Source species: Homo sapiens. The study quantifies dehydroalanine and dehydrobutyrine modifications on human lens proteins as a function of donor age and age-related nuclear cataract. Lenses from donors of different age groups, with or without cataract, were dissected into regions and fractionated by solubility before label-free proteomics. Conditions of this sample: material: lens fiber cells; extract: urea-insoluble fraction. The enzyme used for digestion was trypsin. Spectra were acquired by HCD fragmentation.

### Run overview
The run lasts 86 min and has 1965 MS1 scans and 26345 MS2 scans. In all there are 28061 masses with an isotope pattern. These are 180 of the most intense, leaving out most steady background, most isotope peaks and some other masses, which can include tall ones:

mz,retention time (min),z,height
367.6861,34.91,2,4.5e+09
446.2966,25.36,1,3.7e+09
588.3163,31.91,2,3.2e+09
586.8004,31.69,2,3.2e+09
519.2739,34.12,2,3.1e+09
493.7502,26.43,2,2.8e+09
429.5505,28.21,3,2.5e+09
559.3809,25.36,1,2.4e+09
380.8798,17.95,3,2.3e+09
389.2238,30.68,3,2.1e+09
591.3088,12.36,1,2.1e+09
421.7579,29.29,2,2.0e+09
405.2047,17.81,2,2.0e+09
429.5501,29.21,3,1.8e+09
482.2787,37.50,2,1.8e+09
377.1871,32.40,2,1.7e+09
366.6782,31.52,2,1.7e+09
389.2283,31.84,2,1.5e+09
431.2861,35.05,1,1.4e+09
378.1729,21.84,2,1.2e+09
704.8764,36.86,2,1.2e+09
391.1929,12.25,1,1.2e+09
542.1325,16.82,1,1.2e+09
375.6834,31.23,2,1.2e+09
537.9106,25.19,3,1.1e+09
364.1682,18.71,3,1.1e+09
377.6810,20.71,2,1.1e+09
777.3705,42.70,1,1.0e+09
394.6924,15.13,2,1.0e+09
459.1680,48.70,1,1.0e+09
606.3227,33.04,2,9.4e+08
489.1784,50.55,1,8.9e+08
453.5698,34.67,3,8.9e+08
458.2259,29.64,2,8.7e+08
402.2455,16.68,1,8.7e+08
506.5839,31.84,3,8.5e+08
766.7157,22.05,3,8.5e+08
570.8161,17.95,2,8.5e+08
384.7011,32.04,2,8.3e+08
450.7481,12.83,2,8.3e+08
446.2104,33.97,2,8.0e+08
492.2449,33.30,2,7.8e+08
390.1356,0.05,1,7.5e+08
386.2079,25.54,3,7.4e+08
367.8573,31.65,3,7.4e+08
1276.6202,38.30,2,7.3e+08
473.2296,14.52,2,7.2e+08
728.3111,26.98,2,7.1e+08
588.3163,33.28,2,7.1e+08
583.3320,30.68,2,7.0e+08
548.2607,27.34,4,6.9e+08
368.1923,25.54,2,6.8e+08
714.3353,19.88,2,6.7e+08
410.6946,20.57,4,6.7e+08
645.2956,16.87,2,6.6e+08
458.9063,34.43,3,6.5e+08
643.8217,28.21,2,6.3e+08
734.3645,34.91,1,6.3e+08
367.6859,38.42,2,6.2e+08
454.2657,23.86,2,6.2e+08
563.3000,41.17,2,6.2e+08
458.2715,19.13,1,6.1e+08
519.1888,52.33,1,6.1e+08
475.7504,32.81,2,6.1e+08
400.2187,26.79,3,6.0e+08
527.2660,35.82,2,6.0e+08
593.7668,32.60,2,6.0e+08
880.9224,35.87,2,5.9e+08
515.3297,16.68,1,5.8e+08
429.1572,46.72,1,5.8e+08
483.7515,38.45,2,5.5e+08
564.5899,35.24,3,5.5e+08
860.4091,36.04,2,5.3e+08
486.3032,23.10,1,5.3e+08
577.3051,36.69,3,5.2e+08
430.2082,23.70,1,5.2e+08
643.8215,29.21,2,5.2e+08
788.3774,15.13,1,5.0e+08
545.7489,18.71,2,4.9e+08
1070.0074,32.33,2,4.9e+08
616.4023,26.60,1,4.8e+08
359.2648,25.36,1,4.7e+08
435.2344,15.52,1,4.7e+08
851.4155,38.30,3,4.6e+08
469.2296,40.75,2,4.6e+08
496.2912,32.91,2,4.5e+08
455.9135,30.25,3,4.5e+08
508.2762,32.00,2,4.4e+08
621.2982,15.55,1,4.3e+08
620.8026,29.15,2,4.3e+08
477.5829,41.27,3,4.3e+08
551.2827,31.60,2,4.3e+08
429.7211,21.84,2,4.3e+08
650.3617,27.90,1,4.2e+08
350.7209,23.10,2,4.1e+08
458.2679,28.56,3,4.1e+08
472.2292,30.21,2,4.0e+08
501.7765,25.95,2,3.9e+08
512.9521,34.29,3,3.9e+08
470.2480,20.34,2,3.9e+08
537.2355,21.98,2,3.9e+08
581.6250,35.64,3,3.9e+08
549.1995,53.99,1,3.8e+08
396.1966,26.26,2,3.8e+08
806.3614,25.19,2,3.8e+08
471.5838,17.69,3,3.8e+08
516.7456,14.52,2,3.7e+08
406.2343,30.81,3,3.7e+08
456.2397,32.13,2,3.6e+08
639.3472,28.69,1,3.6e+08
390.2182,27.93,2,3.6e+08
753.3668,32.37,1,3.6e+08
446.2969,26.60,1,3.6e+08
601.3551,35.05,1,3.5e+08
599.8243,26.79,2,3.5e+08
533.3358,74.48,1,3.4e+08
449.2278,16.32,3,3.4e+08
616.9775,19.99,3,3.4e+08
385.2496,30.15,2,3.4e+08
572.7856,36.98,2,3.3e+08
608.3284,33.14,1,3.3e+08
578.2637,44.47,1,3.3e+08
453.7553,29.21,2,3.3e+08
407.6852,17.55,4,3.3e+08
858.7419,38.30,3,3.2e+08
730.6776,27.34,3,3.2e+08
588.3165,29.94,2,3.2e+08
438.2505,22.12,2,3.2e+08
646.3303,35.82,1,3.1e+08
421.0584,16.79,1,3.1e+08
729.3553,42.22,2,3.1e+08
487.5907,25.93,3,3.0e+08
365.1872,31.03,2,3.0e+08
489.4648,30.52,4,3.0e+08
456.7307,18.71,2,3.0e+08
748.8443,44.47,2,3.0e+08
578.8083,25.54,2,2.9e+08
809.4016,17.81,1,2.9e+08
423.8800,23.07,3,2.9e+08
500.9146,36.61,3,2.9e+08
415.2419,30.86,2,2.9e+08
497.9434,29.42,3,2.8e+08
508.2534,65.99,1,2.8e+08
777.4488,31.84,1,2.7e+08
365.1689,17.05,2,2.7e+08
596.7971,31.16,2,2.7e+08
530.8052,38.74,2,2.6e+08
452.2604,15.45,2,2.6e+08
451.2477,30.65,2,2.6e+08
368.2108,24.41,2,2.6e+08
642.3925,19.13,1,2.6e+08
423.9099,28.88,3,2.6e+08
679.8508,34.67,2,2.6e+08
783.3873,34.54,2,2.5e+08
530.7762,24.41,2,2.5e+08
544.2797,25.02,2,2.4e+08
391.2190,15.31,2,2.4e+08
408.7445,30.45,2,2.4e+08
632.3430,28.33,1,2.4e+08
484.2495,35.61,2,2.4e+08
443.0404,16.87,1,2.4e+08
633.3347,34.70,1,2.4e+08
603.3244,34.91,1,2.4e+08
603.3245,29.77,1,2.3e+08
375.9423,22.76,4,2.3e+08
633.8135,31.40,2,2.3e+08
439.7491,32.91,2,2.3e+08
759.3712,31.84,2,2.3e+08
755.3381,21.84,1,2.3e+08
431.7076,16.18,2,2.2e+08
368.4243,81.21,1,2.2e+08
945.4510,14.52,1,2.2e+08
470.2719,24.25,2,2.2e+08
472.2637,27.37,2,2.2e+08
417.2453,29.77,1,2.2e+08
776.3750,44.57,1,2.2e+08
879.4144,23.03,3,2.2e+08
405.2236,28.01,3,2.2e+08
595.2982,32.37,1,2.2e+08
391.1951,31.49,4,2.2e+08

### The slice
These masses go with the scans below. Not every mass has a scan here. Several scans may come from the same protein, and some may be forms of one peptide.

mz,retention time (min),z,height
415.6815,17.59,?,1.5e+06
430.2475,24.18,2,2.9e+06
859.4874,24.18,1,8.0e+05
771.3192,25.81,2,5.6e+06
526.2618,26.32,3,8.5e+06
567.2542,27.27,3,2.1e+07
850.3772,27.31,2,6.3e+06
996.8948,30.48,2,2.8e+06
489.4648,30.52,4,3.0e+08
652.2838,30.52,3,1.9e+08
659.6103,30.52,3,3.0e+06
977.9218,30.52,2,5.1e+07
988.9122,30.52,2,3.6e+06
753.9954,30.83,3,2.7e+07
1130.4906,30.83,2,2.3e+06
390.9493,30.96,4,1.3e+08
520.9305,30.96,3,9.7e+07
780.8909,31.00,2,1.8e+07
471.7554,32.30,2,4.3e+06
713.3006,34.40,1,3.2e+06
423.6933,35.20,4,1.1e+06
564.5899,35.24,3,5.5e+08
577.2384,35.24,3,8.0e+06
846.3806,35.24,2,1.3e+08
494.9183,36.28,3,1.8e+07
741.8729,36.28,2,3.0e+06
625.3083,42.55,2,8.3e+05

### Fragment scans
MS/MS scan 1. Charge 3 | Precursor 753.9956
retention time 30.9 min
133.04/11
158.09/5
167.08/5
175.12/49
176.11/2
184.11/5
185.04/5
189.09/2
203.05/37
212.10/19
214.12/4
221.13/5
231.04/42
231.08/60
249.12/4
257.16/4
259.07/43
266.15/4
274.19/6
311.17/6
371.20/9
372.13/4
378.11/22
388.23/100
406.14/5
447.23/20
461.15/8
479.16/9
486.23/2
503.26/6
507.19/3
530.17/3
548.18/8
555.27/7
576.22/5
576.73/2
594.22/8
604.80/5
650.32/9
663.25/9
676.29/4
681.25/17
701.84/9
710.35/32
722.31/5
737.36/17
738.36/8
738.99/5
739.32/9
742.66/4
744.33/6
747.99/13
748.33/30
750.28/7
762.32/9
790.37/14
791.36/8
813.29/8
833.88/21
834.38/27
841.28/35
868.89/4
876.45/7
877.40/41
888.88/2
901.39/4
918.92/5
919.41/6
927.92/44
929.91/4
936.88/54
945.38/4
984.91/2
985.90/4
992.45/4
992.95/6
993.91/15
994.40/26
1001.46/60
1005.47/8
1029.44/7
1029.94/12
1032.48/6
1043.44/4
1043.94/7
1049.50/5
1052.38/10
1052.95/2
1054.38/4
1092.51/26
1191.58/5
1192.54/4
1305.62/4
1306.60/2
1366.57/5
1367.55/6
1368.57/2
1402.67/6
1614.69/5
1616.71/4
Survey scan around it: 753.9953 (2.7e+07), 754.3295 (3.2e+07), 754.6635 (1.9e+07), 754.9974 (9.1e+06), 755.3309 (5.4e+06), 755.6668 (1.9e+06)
Peptide: M(+15.99)E(-18.01)FTSSC(+57.02)PNVSERSFDNVR (90%)
Marked peaks: 388.23 = y3 | 231.08 = a2 | 1001.46 = y17^2+ | 936.88 = b16^2+ | 175.12 = y1 | 927.92 = y16^2+ | 259.07 = b2 | 877.40 = y15^2+ | 841.28 = b7 | 710.35 = y12^2+ | 748.33 = precursor-17^3+ | 834.38 = y14^2+ 13C | 1092.51 = y9-17 | 833.88 = y14^2+ | 447.23 = y7^2+ | 212.10 = internal-PN | 737.36 = y6 | 681.25 = b6 | 790.37 = y13^2+ | 747.99 = precursor-18^3+ | 133.04 = immonium C(cam) | 1052.38 = b9 | 371.20 = y3-17 | 663.25 = b6-18 | 650.32 = y5 | 701.84 = y12-17^2+ | 762.32 = b13^2+ | 594.22 = b5 | 1005.47 = y8-17 | 813.29 = a7 | 555.27 = y9^2+ | 1043.94 = b18^2+ 13C | 1402.67 = y12-17 | 503.26 = y4 | 992.95 = y17-17^2+ | 311.17 = internal-PNV | 274.19 = y2 | 919.41 = y16-17^2+ | 184.11 = internal-PN-28 | 1191.58 = y10-17 | 158.09 = y1-17 | 406.14 = b3 | 221.13 = internal-FT-28 | 604.80 = y10^2+ | 918.92 = y16-18^2+ | 257.16 = y2-17 | 1043.44 = b18^2+ | 249.12 = internal-FT | 372.13 = internal-C(+57.02)PN | 214.12 = internal-NV | 1305.62 = y11-17 | 992.45 = y17-18^2+ | 868.89 = y15-17^2+ | 507.19 = b4 | 486.23 = y4-17 | 189.09 = internal-TS

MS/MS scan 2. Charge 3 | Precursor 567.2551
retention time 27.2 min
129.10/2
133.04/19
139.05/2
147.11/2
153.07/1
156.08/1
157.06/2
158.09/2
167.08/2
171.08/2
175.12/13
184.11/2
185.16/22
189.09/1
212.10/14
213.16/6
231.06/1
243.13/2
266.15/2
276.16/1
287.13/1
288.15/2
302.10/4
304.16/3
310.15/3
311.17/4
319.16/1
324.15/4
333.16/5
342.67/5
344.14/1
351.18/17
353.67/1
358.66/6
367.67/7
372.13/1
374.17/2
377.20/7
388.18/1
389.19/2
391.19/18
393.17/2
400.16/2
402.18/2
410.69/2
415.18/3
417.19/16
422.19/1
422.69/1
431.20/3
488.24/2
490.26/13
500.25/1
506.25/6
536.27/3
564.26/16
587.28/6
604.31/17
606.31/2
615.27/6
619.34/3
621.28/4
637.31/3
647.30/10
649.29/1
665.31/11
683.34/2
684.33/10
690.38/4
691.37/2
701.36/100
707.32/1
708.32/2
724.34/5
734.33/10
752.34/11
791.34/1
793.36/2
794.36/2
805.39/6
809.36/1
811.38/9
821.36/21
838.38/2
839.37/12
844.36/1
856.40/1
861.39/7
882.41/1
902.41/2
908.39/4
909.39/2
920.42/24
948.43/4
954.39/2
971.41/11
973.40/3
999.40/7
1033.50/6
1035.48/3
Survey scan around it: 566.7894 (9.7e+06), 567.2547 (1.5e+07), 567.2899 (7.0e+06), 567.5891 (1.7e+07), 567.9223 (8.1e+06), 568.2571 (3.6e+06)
Peptide: RMEFTSSC(+57.02)PNVSER (99%)
Marked peaks: 701.36 = y6 | 821.36 = b7-18 | 133.04 = immonium C(cam) | 391.19 = y3 | 604.31 = y5 | 351.18 = y6^2+ | 417.19 = b3 | 564.26 = b4 | 212.10 = internal-PN | 490.26 = y4 | 175.12 = y1 | 839.37 = b7 | 752.34 = b6 | 971.41 = a8 | 665.31 = b5 | 734.33 = b6-18 | 647.30 = b5-18 | 684.33 = y6-17 | 811.38 = a7 | 999.40 = b8 | 367.67 = b6-18^2+ | 861.39 = y7 | 587.28 = y5-17 | 724.34 = a6 | 333.16 = b5^2+ | 342.67 = y6-17^2+ | 311.17 = internal-PNV | 324.15 = b5-18^2+ | 948.43 = y8 | 536.27 = a4 | 637.31 = a5 | 431.20 = y7^2+ | 304.16 = y2 | 374.17 = y3-17 | 288.15 = b2 | 184.11 = internal-PN-28 | 683.34 = y6-18 | 400.16 = b3-17 | 171.08 = internal-TS-18 | 158.09 = y1-17 | 389.19 = a3 | 844.36 = y7-17 | 189.09 = internal-TS | 422.69 = y7-17^2+ | 422.19 = y7-18^2+ | 287.13 = y2-17 | 372.13 = internal-C(+57.02)PN

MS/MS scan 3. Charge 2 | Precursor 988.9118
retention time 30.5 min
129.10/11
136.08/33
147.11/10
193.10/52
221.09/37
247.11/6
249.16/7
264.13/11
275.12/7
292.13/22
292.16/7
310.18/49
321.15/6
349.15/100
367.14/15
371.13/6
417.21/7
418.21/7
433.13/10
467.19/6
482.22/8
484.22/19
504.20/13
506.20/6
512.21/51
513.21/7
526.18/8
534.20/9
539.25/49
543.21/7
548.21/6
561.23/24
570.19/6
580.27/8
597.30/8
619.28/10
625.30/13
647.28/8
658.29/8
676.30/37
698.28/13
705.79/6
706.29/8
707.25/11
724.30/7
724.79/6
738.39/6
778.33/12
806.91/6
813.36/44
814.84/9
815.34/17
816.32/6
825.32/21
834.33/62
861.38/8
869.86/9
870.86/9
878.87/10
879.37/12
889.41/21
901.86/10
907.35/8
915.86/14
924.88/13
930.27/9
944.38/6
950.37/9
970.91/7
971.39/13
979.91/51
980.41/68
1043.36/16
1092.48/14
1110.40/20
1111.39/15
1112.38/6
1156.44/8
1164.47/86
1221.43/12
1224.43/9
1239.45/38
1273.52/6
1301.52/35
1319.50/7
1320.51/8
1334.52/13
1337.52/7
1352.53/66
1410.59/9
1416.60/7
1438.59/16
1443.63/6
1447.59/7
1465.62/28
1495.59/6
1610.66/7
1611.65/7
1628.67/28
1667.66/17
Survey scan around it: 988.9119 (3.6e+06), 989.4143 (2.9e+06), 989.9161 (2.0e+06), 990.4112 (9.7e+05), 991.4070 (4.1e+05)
Peptide: GYQYILEC(+57.02)DHHGGDYK plus a sodium ion in place of a proton (+21.982 Da), site not determined (90%)
Marked peaks: 349.15 = b3 | 1164.47 = b9 | 980.41 = precursor-17^2+ | 1352.53 = y11 | 834.33 = b14^2+ | 193.10 = a2 | 512.21 = b4 | 979.91 = precursor-18^2+ | 310.18 = y2 | 539.25 = y5 | 813.36 = y7 | 1239.45 = y10 | 676.30 = y6 | 221.09 = b2 | 1301.52 = b10 | 136.08 = immonium Y | 1465.62 = y12 | 1628.67 = y13 | 292.13 = internal-YQ | 825.32 = b14-18^2+ | 1110.40 = y9 | 484.22 = a4 | 1667.66 = b14 | 815.34 = y13^2+ 13C | 1438.59 = b11 | 367.14 = internal-HGGD | 915.86 = b15^2+ | 625.30 = b5 | 1334.52 = y11-18 | 879.37 = y14^2+ 13C | 1221.43 = y10-18 | 129.10 = y1-18 | 264.13 = internal-YQ-28 | 878.87 = y14^2+ | 147.11 = y1 | 814.84 = y13^2+ | 1410.59 = a11 | 869.86 = y14-18^2+ | 950.37 = y8 | 482.22 = y4 | 597.30 = a5 | 658.29 = y6-18 | 907.35 = b15-17^2+ | 1610.66 = y13-18 | 1611.65 = y13-17 | 724.30 = y12-18^2+ | 292.16 = y2-18 | 275.12 = internal-HH | 724.79 = y12-17^2+ | 1495.59 = b12 | 321.15 = a3 | 738.39 = b6

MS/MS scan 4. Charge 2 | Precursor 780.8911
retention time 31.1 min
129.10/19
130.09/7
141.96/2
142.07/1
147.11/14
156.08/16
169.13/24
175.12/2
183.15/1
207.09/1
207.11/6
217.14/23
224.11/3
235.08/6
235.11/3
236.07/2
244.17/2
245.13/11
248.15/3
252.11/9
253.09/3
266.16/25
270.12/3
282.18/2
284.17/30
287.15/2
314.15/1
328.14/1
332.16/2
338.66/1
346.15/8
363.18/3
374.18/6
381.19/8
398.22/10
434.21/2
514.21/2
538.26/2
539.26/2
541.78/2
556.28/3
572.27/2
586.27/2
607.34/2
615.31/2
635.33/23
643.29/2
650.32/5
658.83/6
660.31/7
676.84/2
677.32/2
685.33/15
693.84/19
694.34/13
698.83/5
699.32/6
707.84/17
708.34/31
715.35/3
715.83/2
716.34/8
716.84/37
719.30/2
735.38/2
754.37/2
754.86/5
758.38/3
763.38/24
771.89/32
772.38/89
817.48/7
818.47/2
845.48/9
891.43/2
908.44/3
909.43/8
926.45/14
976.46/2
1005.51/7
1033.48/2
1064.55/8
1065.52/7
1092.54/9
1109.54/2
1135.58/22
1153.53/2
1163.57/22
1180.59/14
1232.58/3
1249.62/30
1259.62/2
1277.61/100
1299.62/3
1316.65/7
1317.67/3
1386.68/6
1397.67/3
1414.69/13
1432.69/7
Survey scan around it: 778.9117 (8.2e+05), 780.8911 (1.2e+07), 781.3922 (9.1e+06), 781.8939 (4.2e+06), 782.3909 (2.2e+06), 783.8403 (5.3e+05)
Peptide: LMSFRPIC(+57.02)SANHK (99%)
Marked peaks: 1277.61 = b11 | 772.38 = precursor-17^2+ | 771.89 = precursor-18^2+ | 284.17 = y2 | 1249.62 = a11 | 266.16 = y2-18 | 635.33 = b5 | 217.14 = a2 | 1163.57 = b10 | 1135.58 = a10 | 129.10 = y1-18 | 707.84 = b12^2+ | 147.11 = y1 | 926.45 = y8 | 1414.69 = b12 | 245.13 = b2 | 398.22 = y3 | 252.11 = internal-NH | 845.48 = b7 | 1092.54 = b9 | 909.43 = y8-17 | 381.19 = y3-17 | 1064.55 = y9-18 | 1316.65 = y11 | 817.48 = a7 | 130.09 = y1-17 | 1005.51 = b8 | 1065.52 = y9-17 | 658.83 = y11^2+ | 699.32 = b12-17^2+ | 207.11 = internal-SF-28 | 1386.68 = a12 | 698.83 = b12-18^2+ | 650.32 = y11-17^2+ | 556.28 = y5 | 224.11 = internal-NH-28 | 1299.62 = y11-17 | 235.11 = internal-SF | 908.44 = y8-18 | 1397.67 = b12-17 | 715.35 = b6-17 | 607.34 = a5 | 332.16 = b3 | 539.26 = y5-17 | 1259.62 = b11-18 | 715.83 = y12-17^2+ | 538.26 = y5-18 | 615.31 = y10^2+ | 541.78 = y9^2+ | 314.15 = b3-18

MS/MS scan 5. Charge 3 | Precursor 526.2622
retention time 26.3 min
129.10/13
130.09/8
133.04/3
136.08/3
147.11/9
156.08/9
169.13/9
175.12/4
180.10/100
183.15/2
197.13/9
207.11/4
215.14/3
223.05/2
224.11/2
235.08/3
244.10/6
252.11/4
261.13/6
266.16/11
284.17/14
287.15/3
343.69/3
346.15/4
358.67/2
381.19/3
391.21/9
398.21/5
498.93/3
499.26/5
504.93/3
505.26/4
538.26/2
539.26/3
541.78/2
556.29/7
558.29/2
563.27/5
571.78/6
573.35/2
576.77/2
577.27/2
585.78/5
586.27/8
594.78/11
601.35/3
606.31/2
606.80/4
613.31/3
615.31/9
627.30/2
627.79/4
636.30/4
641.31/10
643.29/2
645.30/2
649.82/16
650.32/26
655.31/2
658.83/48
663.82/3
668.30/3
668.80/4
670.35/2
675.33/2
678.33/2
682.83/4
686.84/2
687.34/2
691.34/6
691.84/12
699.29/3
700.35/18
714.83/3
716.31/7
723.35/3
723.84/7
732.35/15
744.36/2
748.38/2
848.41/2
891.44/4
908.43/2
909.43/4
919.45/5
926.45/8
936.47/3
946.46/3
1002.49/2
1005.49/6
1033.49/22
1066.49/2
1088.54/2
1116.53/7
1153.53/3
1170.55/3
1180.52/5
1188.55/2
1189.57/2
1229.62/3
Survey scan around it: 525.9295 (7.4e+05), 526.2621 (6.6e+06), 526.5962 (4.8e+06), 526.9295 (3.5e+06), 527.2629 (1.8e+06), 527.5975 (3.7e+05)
Against scan 4, this peptide measures about 16.00 Da heavier. Recurring here: scan 4's y1, y2, y3, y5, y8, y9^2+, y10^2+ and y11^2+. Shifted by that mass: scan 4's b2 to 261.13.
Peptide: LM(+15.99)SFRPIC(+57.02)SANHK (99%)
Marked peaks: 658.83 = y11^2+ | 650.32 = y11-17^2+ | 700.35 = y12-64^2+ | 649.82 = y11-18^2+ | 732.35 = y12^2+ | 284.17 = y2 | 129.10 = y1-18 | 266.16 = y2-18 | 147.11 = y1 | 391.21 = internal-SFR | 197.13 = b2-64 | 615.31 = y10^2+ | 926.45 = y8 | 130.09 = y1-17 | 716.31 = y6 | 556.29 = y5 | 723.84 = y12-17^2+ | 261.13 = b2 | 398.21 = y3 | 606.80 = y10-17^2+ | 505.26 = precursor-64^3+ 13C | 909.43 = y8-17 | 504.93 = precursor-64^3+ | 723.35 = y12-18^2+ | 381.19 = y3-17 | 699.29 = y6-17 | 1229.62 = y10 | 133.04 = immonium C(cam) | 539.26 = y5-17 | 748.38 = b6 | 606.31 = y10-18^2+ | 908.43 = y8-18 | 541.78 = y9^2+ | 643.29 = internal-PIC(+57.02)SAN

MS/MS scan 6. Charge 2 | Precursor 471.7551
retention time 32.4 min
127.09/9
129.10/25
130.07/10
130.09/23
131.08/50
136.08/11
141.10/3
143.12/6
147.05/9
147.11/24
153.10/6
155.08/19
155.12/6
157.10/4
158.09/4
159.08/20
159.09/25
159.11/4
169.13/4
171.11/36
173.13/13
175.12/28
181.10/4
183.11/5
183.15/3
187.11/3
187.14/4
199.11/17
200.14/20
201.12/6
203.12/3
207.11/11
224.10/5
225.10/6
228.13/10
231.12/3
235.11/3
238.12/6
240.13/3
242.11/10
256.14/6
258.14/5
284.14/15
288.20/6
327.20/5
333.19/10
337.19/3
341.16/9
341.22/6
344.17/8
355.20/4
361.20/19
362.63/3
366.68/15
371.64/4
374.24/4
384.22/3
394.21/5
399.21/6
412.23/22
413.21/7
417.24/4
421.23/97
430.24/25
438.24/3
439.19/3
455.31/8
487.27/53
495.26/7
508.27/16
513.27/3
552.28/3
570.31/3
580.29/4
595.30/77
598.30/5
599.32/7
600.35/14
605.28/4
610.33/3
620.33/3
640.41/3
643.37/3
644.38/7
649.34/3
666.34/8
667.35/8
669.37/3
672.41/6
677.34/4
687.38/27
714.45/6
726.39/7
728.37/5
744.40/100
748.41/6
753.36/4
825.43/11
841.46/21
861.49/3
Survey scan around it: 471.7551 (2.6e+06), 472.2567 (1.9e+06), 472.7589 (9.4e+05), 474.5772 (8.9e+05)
Peptide: TPGSLGPWK (99%)
Marked peaks: 744.40 = y7 | 421.23 = y8^2+ | 487.27 = y4 | 171.11 = a2 | 687.38 = y6 | 129.10 = y1-18 | 430.24 = y3 | 159.09 = immonium W | 147.11 = y1 | 130.09 = y1-17 | 412.23 = y8-18^2+ | 841.46 = y8 | 155.08 = internal-PG | 199.11 = b2 | 284.14 = internal-PW | 600.35 = y5 | 173.13 = internal-SL-28 | 333.19 = y2 | 242.11 = internal-PGS | 228.13 = a3 | 127.09 = internal-PG-28 | 341.16 = internal-GPW | 495.26 = b6-18 | 726.39 = y7-18 | 256.14 = internal-PW-28 | 238.12 = b3-18 | 201.12 = internal-SL | 183.11 = internal-SL-18 | 224.10 = internal-PGS-18 | 258.14 = internal-GSL | 355.20 = internal-PGSL | 181.10 = b2-18 | 438.24 = b5-18 | 669.37 = y6-18 | 240.13 = internal-GSL-18 | 513.27 = b6

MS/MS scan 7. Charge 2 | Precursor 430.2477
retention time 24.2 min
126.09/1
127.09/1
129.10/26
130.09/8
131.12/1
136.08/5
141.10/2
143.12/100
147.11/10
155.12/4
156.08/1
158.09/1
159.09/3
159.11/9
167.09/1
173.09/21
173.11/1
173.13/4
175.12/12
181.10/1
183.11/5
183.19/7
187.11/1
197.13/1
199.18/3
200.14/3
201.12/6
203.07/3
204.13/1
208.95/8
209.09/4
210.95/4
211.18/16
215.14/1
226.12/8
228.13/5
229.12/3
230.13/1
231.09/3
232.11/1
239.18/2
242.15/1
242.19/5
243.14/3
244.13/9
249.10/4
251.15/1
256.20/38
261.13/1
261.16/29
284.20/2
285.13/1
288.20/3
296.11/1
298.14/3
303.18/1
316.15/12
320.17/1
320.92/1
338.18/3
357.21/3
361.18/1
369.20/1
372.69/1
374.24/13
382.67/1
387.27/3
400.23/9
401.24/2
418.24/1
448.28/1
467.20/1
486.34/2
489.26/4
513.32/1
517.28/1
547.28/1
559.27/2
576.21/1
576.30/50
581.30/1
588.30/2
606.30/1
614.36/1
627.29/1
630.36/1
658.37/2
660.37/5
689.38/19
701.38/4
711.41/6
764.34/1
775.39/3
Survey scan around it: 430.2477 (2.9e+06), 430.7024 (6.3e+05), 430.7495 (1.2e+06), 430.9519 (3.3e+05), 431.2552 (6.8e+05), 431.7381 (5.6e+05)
Peptide: (+57.02)-LISDINK (90%)
Marked peaks: 143.12 = a1 | 576.30 = y5 | 256.20 = a2 | 261.16 = y2 | 129.10 = y1-18 | 689.38 = y6 | 374.24 = y3 | 316.15 = internal-ISD | 147.11 = y1 | 244.13 = y2-17 | 130.09 = y1-17 | 201.12 = internal-IS | 183.11 = internal-IS-18 | 228.13 = internal-IN | 489.26 = y4 | 173.13 = internal-IS-28 | 298.14 = internal-ISD-18 | 229.12 = internal-DI | 203.07 = internal-SD | 243.14 = y2-18 | 200.14 = internal-IN-28 | 357.21 = y3-17 | 284.20 = b2 | 559.27 = y5-17

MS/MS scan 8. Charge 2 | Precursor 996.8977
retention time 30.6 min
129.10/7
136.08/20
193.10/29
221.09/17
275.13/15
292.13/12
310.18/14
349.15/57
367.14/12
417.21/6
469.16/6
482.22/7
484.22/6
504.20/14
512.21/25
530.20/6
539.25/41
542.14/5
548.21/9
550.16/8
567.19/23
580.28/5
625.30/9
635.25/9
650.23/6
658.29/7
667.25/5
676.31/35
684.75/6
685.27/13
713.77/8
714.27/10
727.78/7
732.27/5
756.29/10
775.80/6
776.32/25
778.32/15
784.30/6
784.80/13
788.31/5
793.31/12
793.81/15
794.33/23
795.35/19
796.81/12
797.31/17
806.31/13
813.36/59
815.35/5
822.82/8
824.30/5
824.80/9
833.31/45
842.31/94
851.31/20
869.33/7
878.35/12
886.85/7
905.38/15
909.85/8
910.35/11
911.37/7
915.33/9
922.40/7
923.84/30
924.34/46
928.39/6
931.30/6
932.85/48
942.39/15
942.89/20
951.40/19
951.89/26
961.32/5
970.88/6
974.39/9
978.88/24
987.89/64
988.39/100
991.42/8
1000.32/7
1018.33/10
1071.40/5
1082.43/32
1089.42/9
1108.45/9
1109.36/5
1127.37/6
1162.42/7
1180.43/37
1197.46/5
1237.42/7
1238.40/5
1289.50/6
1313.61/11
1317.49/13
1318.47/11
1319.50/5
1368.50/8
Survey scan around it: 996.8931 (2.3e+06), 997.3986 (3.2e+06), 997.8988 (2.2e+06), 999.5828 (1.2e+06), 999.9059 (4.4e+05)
Relative to scan 3, the neutral mass is about 15.97 Da heavier. Shared peaks include scan 3's b3, b4, b5, y2, y4, y5, y6 and y7. Shifted by that mass, divided by the ion's charge: that scan's b9 to 1180.43, b10 to 1317.49, b14^2+ to 842.31, b15^2+ to 923.84, y11 to 1368.50.
Peptide: GYQYILEC(+57.02)DHHGGDYK and a calcium ion in place of two protons (+37.947 Da), position not fixed by the fragments (90%)
Marked peaks: 988.39 = precursor-17^2+ | 842.31 = b14^2+ | 987.89 = precursor-18^2+ | 813.36 = y7 | 349.15 = b3 | 924.34 = b15^2+ 13C | 833.31 = b14-18^2+ | 539.25 = y5 | 1180.43 = b9 | 676.31 = y6 | 923.84 = b15^2+ | 193.10 = a2 | 512.21 = b4 | 136.08 = immonium Y | 795.35 = y7-18 | 221.09 = b2 | 275.13 = internal-HH | 905.38 = b7 | 310.18 = y2 | 784.80 = b13^2+ | 1317.49 = b10 | 878.35 = y14-17^2+ | 367.14 = internal-HGGD | 292.13 = internal-YQ | 756.29 = b12^2+ | 625.30 = b5 | 915.33 = b15-17^2+ | 822.82 = y13^2+ | 1368.50 = y11 | 482.22 = y4 | 727.78 = b11^2+ | 1162.42 = b9-18 | 886.85 = y14^2+ | 911.37 = y8-17 | 129.10 = y1-18 | 1237.42 = y10-18 | 658.29 = y6-18 | 1289.50 = a10 | 484.22 = a4 | 928.39 = y8 | 684.75 = y11^2+ | 775.80 = b13-18^2+ | 1071.40 = y9-17

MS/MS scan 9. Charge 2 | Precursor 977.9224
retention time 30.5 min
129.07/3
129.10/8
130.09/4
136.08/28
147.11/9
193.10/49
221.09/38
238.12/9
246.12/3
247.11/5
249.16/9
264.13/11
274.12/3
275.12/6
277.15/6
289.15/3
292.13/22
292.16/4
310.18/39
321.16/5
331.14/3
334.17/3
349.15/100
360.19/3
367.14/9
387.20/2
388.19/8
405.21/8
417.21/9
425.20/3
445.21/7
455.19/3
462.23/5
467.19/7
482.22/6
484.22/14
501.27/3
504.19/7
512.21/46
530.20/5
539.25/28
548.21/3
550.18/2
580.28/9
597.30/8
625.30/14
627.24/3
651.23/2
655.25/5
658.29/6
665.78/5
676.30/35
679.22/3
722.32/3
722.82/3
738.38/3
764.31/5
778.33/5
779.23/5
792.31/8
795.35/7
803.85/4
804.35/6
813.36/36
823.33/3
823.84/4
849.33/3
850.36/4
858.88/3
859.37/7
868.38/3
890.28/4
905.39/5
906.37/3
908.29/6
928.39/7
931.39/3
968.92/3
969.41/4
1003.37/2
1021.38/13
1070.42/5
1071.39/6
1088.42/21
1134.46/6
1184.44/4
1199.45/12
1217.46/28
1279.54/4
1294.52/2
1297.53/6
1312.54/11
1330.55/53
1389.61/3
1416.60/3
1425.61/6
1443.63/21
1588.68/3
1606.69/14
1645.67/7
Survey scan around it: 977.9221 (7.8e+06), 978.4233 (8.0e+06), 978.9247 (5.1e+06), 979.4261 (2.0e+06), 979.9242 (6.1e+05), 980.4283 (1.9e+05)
Relative to scan 3, the neutral mass is about 21.98 Da lighter. Shared peaks include that scan's b5, b6, y1, y2, y4, y5, y6 and y7. Shifted by that mass, divided by the ion's charge: that scan's b10 to 1279.54, b11 to 1416.60, b14 to 1645.67, b14^2+ to 823.33, y8 to 928.39.
Peptide: GYQYILEC(+57.02)DHHGGDYK (99%)
Marked peaks: 349.15 = b3 | 1330.55 = y11 | 193.10 = a2 | 512.21 = b4 | 310.18 = y2 | 221.09 = b2 | 813.36 = y7 | 676.30 = y6 | 1217.46 = y10 | 539.25 = y5 | 136.08 = immonium Y | 292.13 = internal-YQ | 1443.63 = y12 | 1088.42 = y9 | 1606.69 = y13 | 484.22 = a4 | 625.30 = b5 | 1199.45 = y10-18 | 264.13 = internal-YQ-28 | 1312.54 = y11-18 | 249.16 = internal-YI-28 | 367.14 = internal-HGGD | 147.11 = y1 | 405.21 = internal-QYI | 597.30 = a5 | 129.10 = y1-18 | 928.39 = y8 | 795.35 = y7-18 | 1645.67 = b14 | 859.37 = y14-17^2+ | 277.15 = internal-YI | 658.29 = y6-18 | 1071.39 = y9-17 | 482.22 = y4 | 1425.61 = y12-18 | 804.35 = y13^2+ 13C | 275.12 = internal-HH | 321.16 = a3 | 665.78 = y11^2+ | 1070.42 = y9-18 | 803.85 = y13^2+ | 969.41 = precursor-17^2+ | 1279.54 = b10 | 130.09 = y1-17 | 823.84 = b14^2+ 13C | 292.16 = y2-18 | 1588.68 = y13-18 | 1416.60 = b11 | 722.82 = y12^2+ 13C | 738.38 = b6 | 823.33 = b14^2+ | 722.32 = y12^2+ | 968.92 = precursor-18^2+ | 455.19 = internal-YQY | 858.88 = y14-18^2+ | 425.20 = y3 | 331.14 = b3-18 | 550.18 = internal-C(+57.02)DHH

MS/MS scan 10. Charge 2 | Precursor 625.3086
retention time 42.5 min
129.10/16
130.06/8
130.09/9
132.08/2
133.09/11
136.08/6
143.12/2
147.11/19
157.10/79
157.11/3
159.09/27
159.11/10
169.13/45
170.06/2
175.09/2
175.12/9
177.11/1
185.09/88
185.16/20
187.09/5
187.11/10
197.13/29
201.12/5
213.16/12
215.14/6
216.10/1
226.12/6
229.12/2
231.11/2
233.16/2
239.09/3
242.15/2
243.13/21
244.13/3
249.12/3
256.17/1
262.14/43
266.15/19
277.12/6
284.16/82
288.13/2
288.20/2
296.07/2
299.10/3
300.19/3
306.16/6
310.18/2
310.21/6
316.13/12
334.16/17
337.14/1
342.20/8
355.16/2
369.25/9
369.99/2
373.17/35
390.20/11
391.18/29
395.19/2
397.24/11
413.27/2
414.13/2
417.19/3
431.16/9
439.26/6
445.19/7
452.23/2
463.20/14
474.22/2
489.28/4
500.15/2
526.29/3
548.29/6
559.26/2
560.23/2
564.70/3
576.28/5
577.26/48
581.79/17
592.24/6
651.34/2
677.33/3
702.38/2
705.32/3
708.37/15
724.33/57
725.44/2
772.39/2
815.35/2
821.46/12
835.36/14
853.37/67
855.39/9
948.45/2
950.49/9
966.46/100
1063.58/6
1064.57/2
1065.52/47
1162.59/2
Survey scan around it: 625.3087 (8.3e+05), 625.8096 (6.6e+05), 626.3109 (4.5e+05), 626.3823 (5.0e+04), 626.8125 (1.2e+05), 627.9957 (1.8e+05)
Peptide: SPVIEFWEN(+0.98)K (99%)
Marked peaks: 966.46 = y7 | 185.09 = b2 | 284.16 = b3 | 157.10 = a2 | 853.37 = y6 | 724.33 = y5 | 577.26 = y4 | 1065.52 = y8 | 169.13 = internal-PV-28 | 262.14 = y2 | 373.17 = y3-18 | 391.18 = y3 | 197.13 = internal-PV | 159.09 = immonium W | 243.13 = internal-IE | 185.16 = internal-VI-28 | 266.15 = b3-18 | 147.11 = y1 | 581.79 = y9^2+ | 334.16 = internal-FW | 129.10 = y1-18 | 835.36 = y6-18 | 463.20 = internal-EFW | 213.16 = internal-VI | 316.13 = internal-WE | 390.20 = internal-IEF | 397.24 = b4 | 369.25 = a4 | 130.09 = y1-17 | 431.16 = internal-WEN(+0.98) | 342.20 = internal-VIE | 445.19 = internal-EFW-18 | 306.16 = internal-FW-28 | 215.14 = internal-IE-28 | 277.12 = internal-EF | 310.21 = internal-PVI | 439.26 = internal-PVIE | 592.24 = internal-EFWE | 576.28 = internal-IEFW | 526.29 = b5 | 249.12 = internal-EF-28 | 244.13 = y2-18 | 948.45 = y7-18 | 560.23 = y4-17 | 288.13 = internal-WE-28 | 256.17 = a3

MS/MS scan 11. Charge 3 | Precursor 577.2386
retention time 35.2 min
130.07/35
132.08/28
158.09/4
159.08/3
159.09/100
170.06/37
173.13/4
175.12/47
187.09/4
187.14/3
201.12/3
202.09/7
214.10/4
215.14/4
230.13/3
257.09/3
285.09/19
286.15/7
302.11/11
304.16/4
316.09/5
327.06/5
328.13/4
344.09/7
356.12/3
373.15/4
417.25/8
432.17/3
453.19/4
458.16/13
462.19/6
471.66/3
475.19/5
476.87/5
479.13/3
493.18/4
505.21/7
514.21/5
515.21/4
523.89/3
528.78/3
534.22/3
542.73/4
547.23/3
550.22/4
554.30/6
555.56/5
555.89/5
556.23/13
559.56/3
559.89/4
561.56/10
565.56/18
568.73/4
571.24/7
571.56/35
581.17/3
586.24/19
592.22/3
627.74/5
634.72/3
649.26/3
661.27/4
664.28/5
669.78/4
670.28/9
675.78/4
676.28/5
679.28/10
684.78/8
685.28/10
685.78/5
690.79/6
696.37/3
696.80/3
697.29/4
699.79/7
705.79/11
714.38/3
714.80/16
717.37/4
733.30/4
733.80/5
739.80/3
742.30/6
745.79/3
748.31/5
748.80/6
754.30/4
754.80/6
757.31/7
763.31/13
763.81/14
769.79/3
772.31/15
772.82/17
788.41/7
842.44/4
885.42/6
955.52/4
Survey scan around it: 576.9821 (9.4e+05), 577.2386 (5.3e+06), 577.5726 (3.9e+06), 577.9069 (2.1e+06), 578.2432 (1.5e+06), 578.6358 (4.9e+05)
Peptide: none found

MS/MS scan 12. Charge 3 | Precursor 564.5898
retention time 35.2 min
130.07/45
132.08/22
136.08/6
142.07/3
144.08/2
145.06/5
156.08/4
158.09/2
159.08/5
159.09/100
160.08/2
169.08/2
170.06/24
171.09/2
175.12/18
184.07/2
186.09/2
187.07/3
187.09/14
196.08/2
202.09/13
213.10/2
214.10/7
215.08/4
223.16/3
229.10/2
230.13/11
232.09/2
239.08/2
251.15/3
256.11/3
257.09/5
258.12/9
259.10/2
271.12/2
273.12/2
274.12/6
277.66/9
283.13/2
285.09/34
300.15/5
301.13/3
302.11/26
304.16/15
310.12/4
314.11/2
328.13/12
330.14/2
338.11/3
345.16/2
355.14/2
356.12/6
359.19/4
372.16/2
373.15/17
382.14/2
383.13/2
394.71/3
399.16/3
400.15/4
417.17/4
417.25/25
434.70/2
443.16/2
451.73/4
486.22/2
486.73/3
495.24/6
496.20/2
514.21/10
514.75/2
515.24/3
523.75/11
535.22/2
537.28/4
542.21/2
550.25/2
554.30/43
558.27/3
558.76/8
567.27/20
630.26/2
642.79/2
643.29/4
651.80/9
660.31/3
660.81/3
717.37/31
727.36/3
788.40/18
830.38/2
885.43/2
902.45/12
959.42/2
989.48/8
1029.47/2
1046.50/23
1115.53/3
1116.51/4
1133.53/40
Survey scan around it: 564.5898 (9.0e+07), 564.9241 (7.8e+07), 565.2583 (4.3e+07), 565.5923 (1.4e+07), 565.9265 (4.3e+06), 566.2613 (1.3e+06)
Peptide: WDAWSGSNAYHIER (99%)
Marked peaks: 159.09 = immonium W | 554.30 = y4 | 1133.53 = y10 | 717.37 = y5 | 302.11 = b2 | 417.25 = y3 | 1046.50 = y9 | 567.27 = y10^2+ | 175.12 = y1 | 788.40 = y6 | 373.15 = b3 | 304.16 = y2 | 902.45 = y7 | 523.75 = y9^2+ | 230.13 = internal-AW-28 | 277.66 = y4^2+ | 651.80 = y11-17^2+ | 258.12 = internal-AW | 989.48 = y8 | 558.76 = y10-17^2+ | 136.08 = immonium Y | 495.24 = y8^2+ | 274.12 = a2 | 145.06 = internal-SG | 159.08 = internal-DA-28 | 1116.51 = y10-17 | 451.73 = y7^2+ | 359.19 = y5^2+ | 537.28 = y4-17 | 394.71 = y6^2+ | 251.15 = internal-HI | 660.81 = y11^2+ 13C | 558.27 = y10-18^2+ | 301.13 = internal-YH | 660.31 = y11^2+ | 187.07 = internal-DA | 486.73 = y8-17^2+ | 515.24 = y9-17^2+ | 223.16 = internal-HI-28 | 1115.53 = y10-18 | 330.14 = internal-GSNA | 158.09 = y1-17 | 885.43 = y7-17 | 355.14 = b3-18 | 232.09 = internal-SGS | 259.10 = internal-GSN | 1029.47 = y9-17 | 186.09 = internal-NA | 345.16 = a3 | 514.75 = y9-18^2+ | 273.12 = internal-SNA

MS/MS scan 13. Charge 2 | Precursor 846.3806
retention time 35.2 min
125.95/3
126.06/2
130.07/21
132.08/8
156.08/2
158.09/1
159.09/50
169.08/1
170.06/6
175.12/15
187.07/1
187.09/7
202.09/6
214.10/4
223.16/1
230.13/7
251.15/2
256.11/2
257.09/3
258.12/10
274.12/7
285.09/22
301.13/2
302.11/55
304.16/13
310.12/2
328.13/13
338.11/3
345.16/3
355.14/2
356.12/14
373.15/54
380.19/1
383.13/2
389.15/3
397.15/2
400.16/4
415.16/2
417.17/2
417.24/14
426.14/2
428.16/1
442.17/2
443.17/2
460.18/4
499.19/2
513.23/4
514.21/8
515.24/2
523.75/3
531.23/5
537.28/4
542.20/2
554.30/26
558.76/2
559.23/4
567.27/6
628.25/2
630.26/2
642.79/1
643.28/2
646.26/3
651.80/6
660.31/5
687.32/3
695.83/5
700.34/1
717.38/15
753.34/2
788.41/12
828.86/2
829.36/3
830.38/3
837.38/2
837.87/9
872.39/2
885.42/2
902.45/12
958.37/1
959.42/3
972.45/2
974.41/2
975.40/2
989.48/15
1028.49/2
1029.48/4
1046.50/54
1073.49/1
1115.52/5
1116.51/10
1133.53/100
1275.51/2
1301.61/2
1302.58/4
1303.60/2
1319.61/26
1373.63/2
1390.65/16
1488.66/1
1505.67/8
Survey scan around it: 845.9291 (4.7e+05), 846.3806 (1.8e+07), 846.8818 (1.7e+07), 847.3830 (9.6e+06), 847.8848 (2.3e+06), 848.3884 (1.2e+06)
The same neutral mass as scan 12, in a different charge state and at about the same time. Shared peaks include that scan's y6, y7, y8, y9, y9^2+, y10, y10^2+ and y11^2+.
Peptide: WDAWSGSNAYHIER (99%)
Marked peaks: 1133.53 = y10 | 302.11 = b2 | 1046.50 = y9 | 373.15 = b3 | 159.09 = immonium W | 554.30 = y4 | 1319.61 = y11 | 1390.65 = y12 | 989.48 = y8 | 175.12 = y1 | 417.24 = y3 | 304.16 = y2 | 788.41 = y6 | 902.45 = y7 | 1116.51 = y10-17 | 258.12 = internal-AW | 837.87 = precursor-17^2+ | 1505.67 = y13 | 230.13 = internal-AW-28 | 274.12 = a2 | 567.27 = y10^2+ | 651.80 = y11-17^2+ | 1115.52 = y10-18 | 660.31 = y11^2+ | 695.83 = y12^2+ | 531.23 = a4 | 1029.48 = y9-17 | 1302.58 = y11-17 | 460.18 = internal-DAWS | 559.23 = b4 | 537.28 = y4-17 | 345.16 = a3 | 523.75 = y9^2+ | 646.26 = b5 | 515.24 = y9-17^2+ | 355.14 = b3-18 | 885.42 = y7-17 | 1275.51 = b11 | 753.34 = y13^2+ | 251.15 = internal-HI | 837.38 = precursor-18^2+ | 628.25 = b5-18 | 1373.63 = y12-17 | 972.45 = y8-17 | 1301.61 = y11-18 | 558.76 = y10-17^2+ | 301.13 = internal-YH | 1028.49 = y9-18 | 975.40 = b9 | 158.09 = y1-17 | 223.16 = internal-HI-28 | 700.34 = y5-17 | 187.07 = internal-DA | 958.37 = b9-17 | 380.19 = internal-HIE

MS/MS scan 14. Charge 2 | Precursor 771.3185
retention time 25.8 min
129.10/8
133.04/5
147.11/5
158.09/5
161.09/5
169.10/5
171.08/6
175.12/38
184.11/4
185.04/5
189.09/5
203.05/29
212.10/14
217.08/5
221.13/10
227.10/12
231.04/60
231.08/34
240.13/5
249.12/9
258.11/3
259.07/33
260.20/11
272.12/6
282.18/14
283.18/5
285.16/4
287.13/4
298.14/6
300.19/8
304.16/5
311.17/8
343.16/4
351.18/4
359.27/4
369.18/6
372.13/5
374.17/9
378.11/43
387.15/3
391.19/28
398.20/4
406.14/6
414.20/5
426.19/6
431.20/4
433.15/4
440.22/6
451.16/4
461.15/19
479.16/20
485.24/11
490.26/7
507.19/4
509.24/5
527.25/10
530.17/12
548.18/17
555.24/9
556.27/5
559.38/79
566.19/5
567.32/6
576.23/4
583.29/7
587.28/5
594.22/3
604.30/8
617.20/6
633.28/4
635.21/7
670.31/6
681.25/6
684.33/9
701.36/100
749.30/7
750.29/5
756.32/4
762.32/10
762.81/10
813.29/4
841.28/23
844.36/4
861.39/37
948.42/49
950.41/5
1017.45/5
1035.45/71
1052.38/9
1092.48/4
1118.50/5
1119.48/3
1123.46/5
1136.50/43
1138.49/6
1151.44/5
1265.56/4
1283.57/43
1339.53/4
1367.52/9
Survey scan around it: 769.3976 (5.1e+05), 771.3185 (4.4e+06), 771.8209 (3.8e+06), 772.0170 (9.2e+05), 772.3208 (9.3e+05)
Compared with scan 1, the neutral mass is about 718.34 Da lighter. Recurring here: that scan's b2, b3, b4, b5, b6, b7, b9 and y1. Shifted by that mass, divided by the ion's charge: scan 1's y12^2+ to 351.18 (y6^2+ here), y13^2+ to 431.20 (y7^2+ here).
Peptide: M(+15.99)E(-18.01)FTSSC(+57.02)PNVSER (90%)
Marked peaks: 701.36 = y6 | 1035.45 = y9 | 948.42 = y8 | 1136.50 = y10 | 1283.57 = y11 | 175.12 = y1 | 861.39 = y7 | 231.08 = a2 | 259.07 = b2 | 391.19 = y3 | 841.28 = b7 | 212.10 = internal-PN | 762.81 = precursor-17^2+ | 221.13 = internal-FT-28 | 762.32 = precursor-18^2+ | 527.25 = internal-PNVSE | 374.17 = y3-17 | 684.33 = y6-17 | 1052.38 = b9 | 1367.52 = b12 | 249.12 = internal-FT | 311.17 = internal-PNV | 604.30 = y5 | 490.26 = y4 | 406.14 = b3 | 171.08 = internal-TS-18 | 681.25 = b6 | 158.09 = y1-17 | 217.08 = internal-SE | 189.09 = internal-TS | 133.04 = immonium C(cam) | 1017.45 = y9-18 | 1123.46 = a10 | 304.16 = y2 | 1118.50 = y10-18 | 161.09 = internal-TS-28 | 372.13 = internal-C(+57.02)PN | 1151.44 = b10 | 587.28 = y5-17 | 813.29 = a7 | 633.28 = y11-18^2+ | 398.20 = internal-PNVS | 507.19 = b4 | 844.36 = y7-17 | 431.20 = y7^2+ | 351.18 = y6^2+ | 1339.53 = a12 | 184.11 = internal-PN-28 | 1265.56 = y11-18 | 287.13 = y2-17 | 594.22 = b5 | 1119.48 = y10-17

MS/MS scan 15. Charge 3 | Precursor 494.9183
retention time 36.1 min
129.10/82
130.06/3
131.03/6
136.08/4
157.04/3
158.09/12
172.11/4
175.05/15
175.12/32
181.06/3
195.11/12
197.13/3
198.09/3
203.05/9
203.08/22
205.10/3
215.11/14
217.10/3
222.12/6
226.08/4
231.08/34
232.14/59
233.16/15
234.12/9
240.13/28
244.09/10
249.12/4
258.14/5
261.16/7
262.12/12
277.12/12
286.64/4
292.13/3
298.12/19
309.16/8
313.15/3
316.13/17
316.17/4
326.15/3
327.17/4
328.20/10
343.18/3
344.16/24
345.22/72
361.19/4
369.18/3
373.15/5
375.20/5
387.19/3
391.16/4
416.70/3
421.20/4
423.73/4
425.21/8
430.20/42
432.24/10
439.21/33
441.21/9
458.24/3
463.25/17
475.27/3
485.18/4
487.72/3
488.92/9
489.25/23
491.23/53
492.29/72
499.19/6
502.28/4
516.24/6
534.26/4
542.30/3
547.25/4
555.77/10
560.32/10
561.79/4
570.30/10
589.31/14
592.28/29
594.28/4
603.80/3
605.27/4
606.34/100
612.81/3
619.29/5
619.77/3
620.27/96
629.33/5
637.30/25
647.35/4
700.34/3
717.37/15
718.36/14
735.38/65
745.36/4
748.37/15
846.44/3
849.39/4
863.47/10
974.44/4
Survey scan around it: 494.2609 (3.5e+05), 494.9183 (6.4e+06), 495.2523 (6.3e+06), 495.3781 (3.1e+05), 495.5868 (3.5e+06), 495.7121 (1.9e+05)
Peptide: M(+15.99)T(-18.01)IFEKENFIGR (90%)
Marked peaks: 606.34 = y5 | 620.27 = b5 | 345.22 = y3 | 492.29 = y4 | 735.38 = y6 | 232.14 = y2 | 491.23 = b4 | 430.20 = b7-18^2+ | 231.08 = b2 | 439.21 = b7^2+ | 175.12 = y1 | 592.28 = a5 | 240.13 = internal-EK-18 | 344.16 = b3 | 489.25 = precursor-17^3+ | 203.08 = a2 | 233.16 = internal-IF-28 | 717.37 = y6-18 | 748.37 = b6 | 589.31 = y5-17 | 215.11 = y2-17 | 277.12 = internal-FE | 158.09 = y1-17 | 262.12 = internal-NF | 328.20 = y3-17 | 432.24 = y7^2+ | 863.47 = y7 | 570.30 = y9^2+ | 244.09 = internal-EN | 488.92 = precursor-18^3+ | 234.12 = internal-NF-28 | 261.16 = internal-IF | 373.15 = internal-ENF-18 | 375.20 = internal-NFI | 258.14 = internal-EK | 534.26 = internal-FEKE | 226.08 = internal-EN-18 | 391.16 = internal-ENF | 316.17 = a3 | 423.73 = y7-17^2+ | 249.12 = internal-FE-28 | 475.27 = y4-17 | 846.44 = y7-17 | 197.13 = internal-T(-18.01)I | 487.72 = b8-17^2+ | 326.15 = b3-18

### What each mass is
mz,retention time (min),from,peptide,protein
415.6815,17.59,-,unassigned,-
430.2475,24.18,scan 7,(+57.02)-LISDINK,SPTBN1 (or a close relative)
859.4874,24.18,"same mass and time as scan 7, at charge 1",(+57.02)-LISDINK,SPTBN1 (or a close relative)
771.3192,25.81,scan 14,M(+15.99)E(-18.01)FTSSC(+57.02)PNVSER,CRYBA1
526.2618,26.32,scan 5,LM(+15.99)SFRPIC(+57.02)SANHK,CRYBA1
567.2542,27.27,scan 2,RMEFTSSC(+57.02)PNVSER,CRYBA1
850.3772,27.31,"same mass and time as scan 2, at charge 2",RMEFTSSC(+57.02)PNVSER,CRYBA1
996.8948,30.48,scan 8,"GYQYILEC(+57.02)DHHGGDYK plus a calcium ion in place of two protons (+37.947 Da), site not determined",CRYBA1
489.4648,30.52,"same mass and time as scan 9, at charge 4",GYQYILEC(+57.02)DHHGGDYK,CRYBA1
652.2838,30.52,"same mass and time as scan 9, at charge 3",GYQYILEC(+57.02)DHHGGDYK,CRYBA1
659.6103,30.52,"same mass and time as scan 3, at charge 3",GYQYILEC(+57.02)DHHGGDYK with a sodium ion in place of a proton (+21.982 Da) (unlocalised),CRYBA1
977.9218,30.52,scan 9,GYQYILEC(+57.02)DHHGGDYK,CRYBA1
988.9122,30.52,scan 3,"GYQYILEC(+57.02)DHHGGDYK plus a sodium ion in place of a proton (+21.982 Da), site not determined",CRYBA1
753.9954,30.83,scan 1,M(+15.99)E(-18.01)FTSSC(+57.02)PNVSERSFDNVR,CRYBA1
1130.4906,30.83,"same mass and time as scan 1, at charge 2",M(+15.99)E(-18.01)FTSSC(+57.02)PNVSERSFDNVR,CRYBA1
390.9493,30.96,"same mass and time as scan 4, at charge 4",LMSFRPIC(+57.02)SANHK,CRYBA1
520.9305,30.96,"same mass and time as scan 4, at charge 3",LMSFRPIC(+57.02)SANHK,CRYBA1
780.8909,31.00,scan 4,LMSFRPIC(+57.02)SANHK,CRYBA1
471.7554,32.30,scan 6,TPGSLGPWK,CRYBA1
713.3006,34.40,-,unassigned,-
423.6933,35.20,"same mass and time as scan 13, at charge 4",WDAWSGSNAYHIER,CRYBA1
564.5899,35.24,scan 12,WDAWSGSNAYHIER,CRYBA1
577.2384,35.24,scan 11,unassigned,-
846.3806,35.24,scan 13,WDAWSGSNAYHIER,CRYBA1
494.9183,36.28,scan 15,M(+15.99)T(-18.01)IFEKENFIGR,CRYBA1
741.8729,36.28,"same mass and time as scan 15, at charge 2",M(+15.99)T(-18.01)IFEKENFIGR,CRYBA1
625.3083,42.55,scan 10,SPVIEFWEN(+0.98)K,SLC6A8

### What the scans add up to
- Scans 1, 2, 3, 4, 5, 6, 8, 9, 12, 13, 14 and 15: 8 peptides of Beta-crystallin A3 (CRYBA1, P05813). These scans cover residues 24-32, 45-64, 96-122, 126-137 and 178-193 of its 215 residues.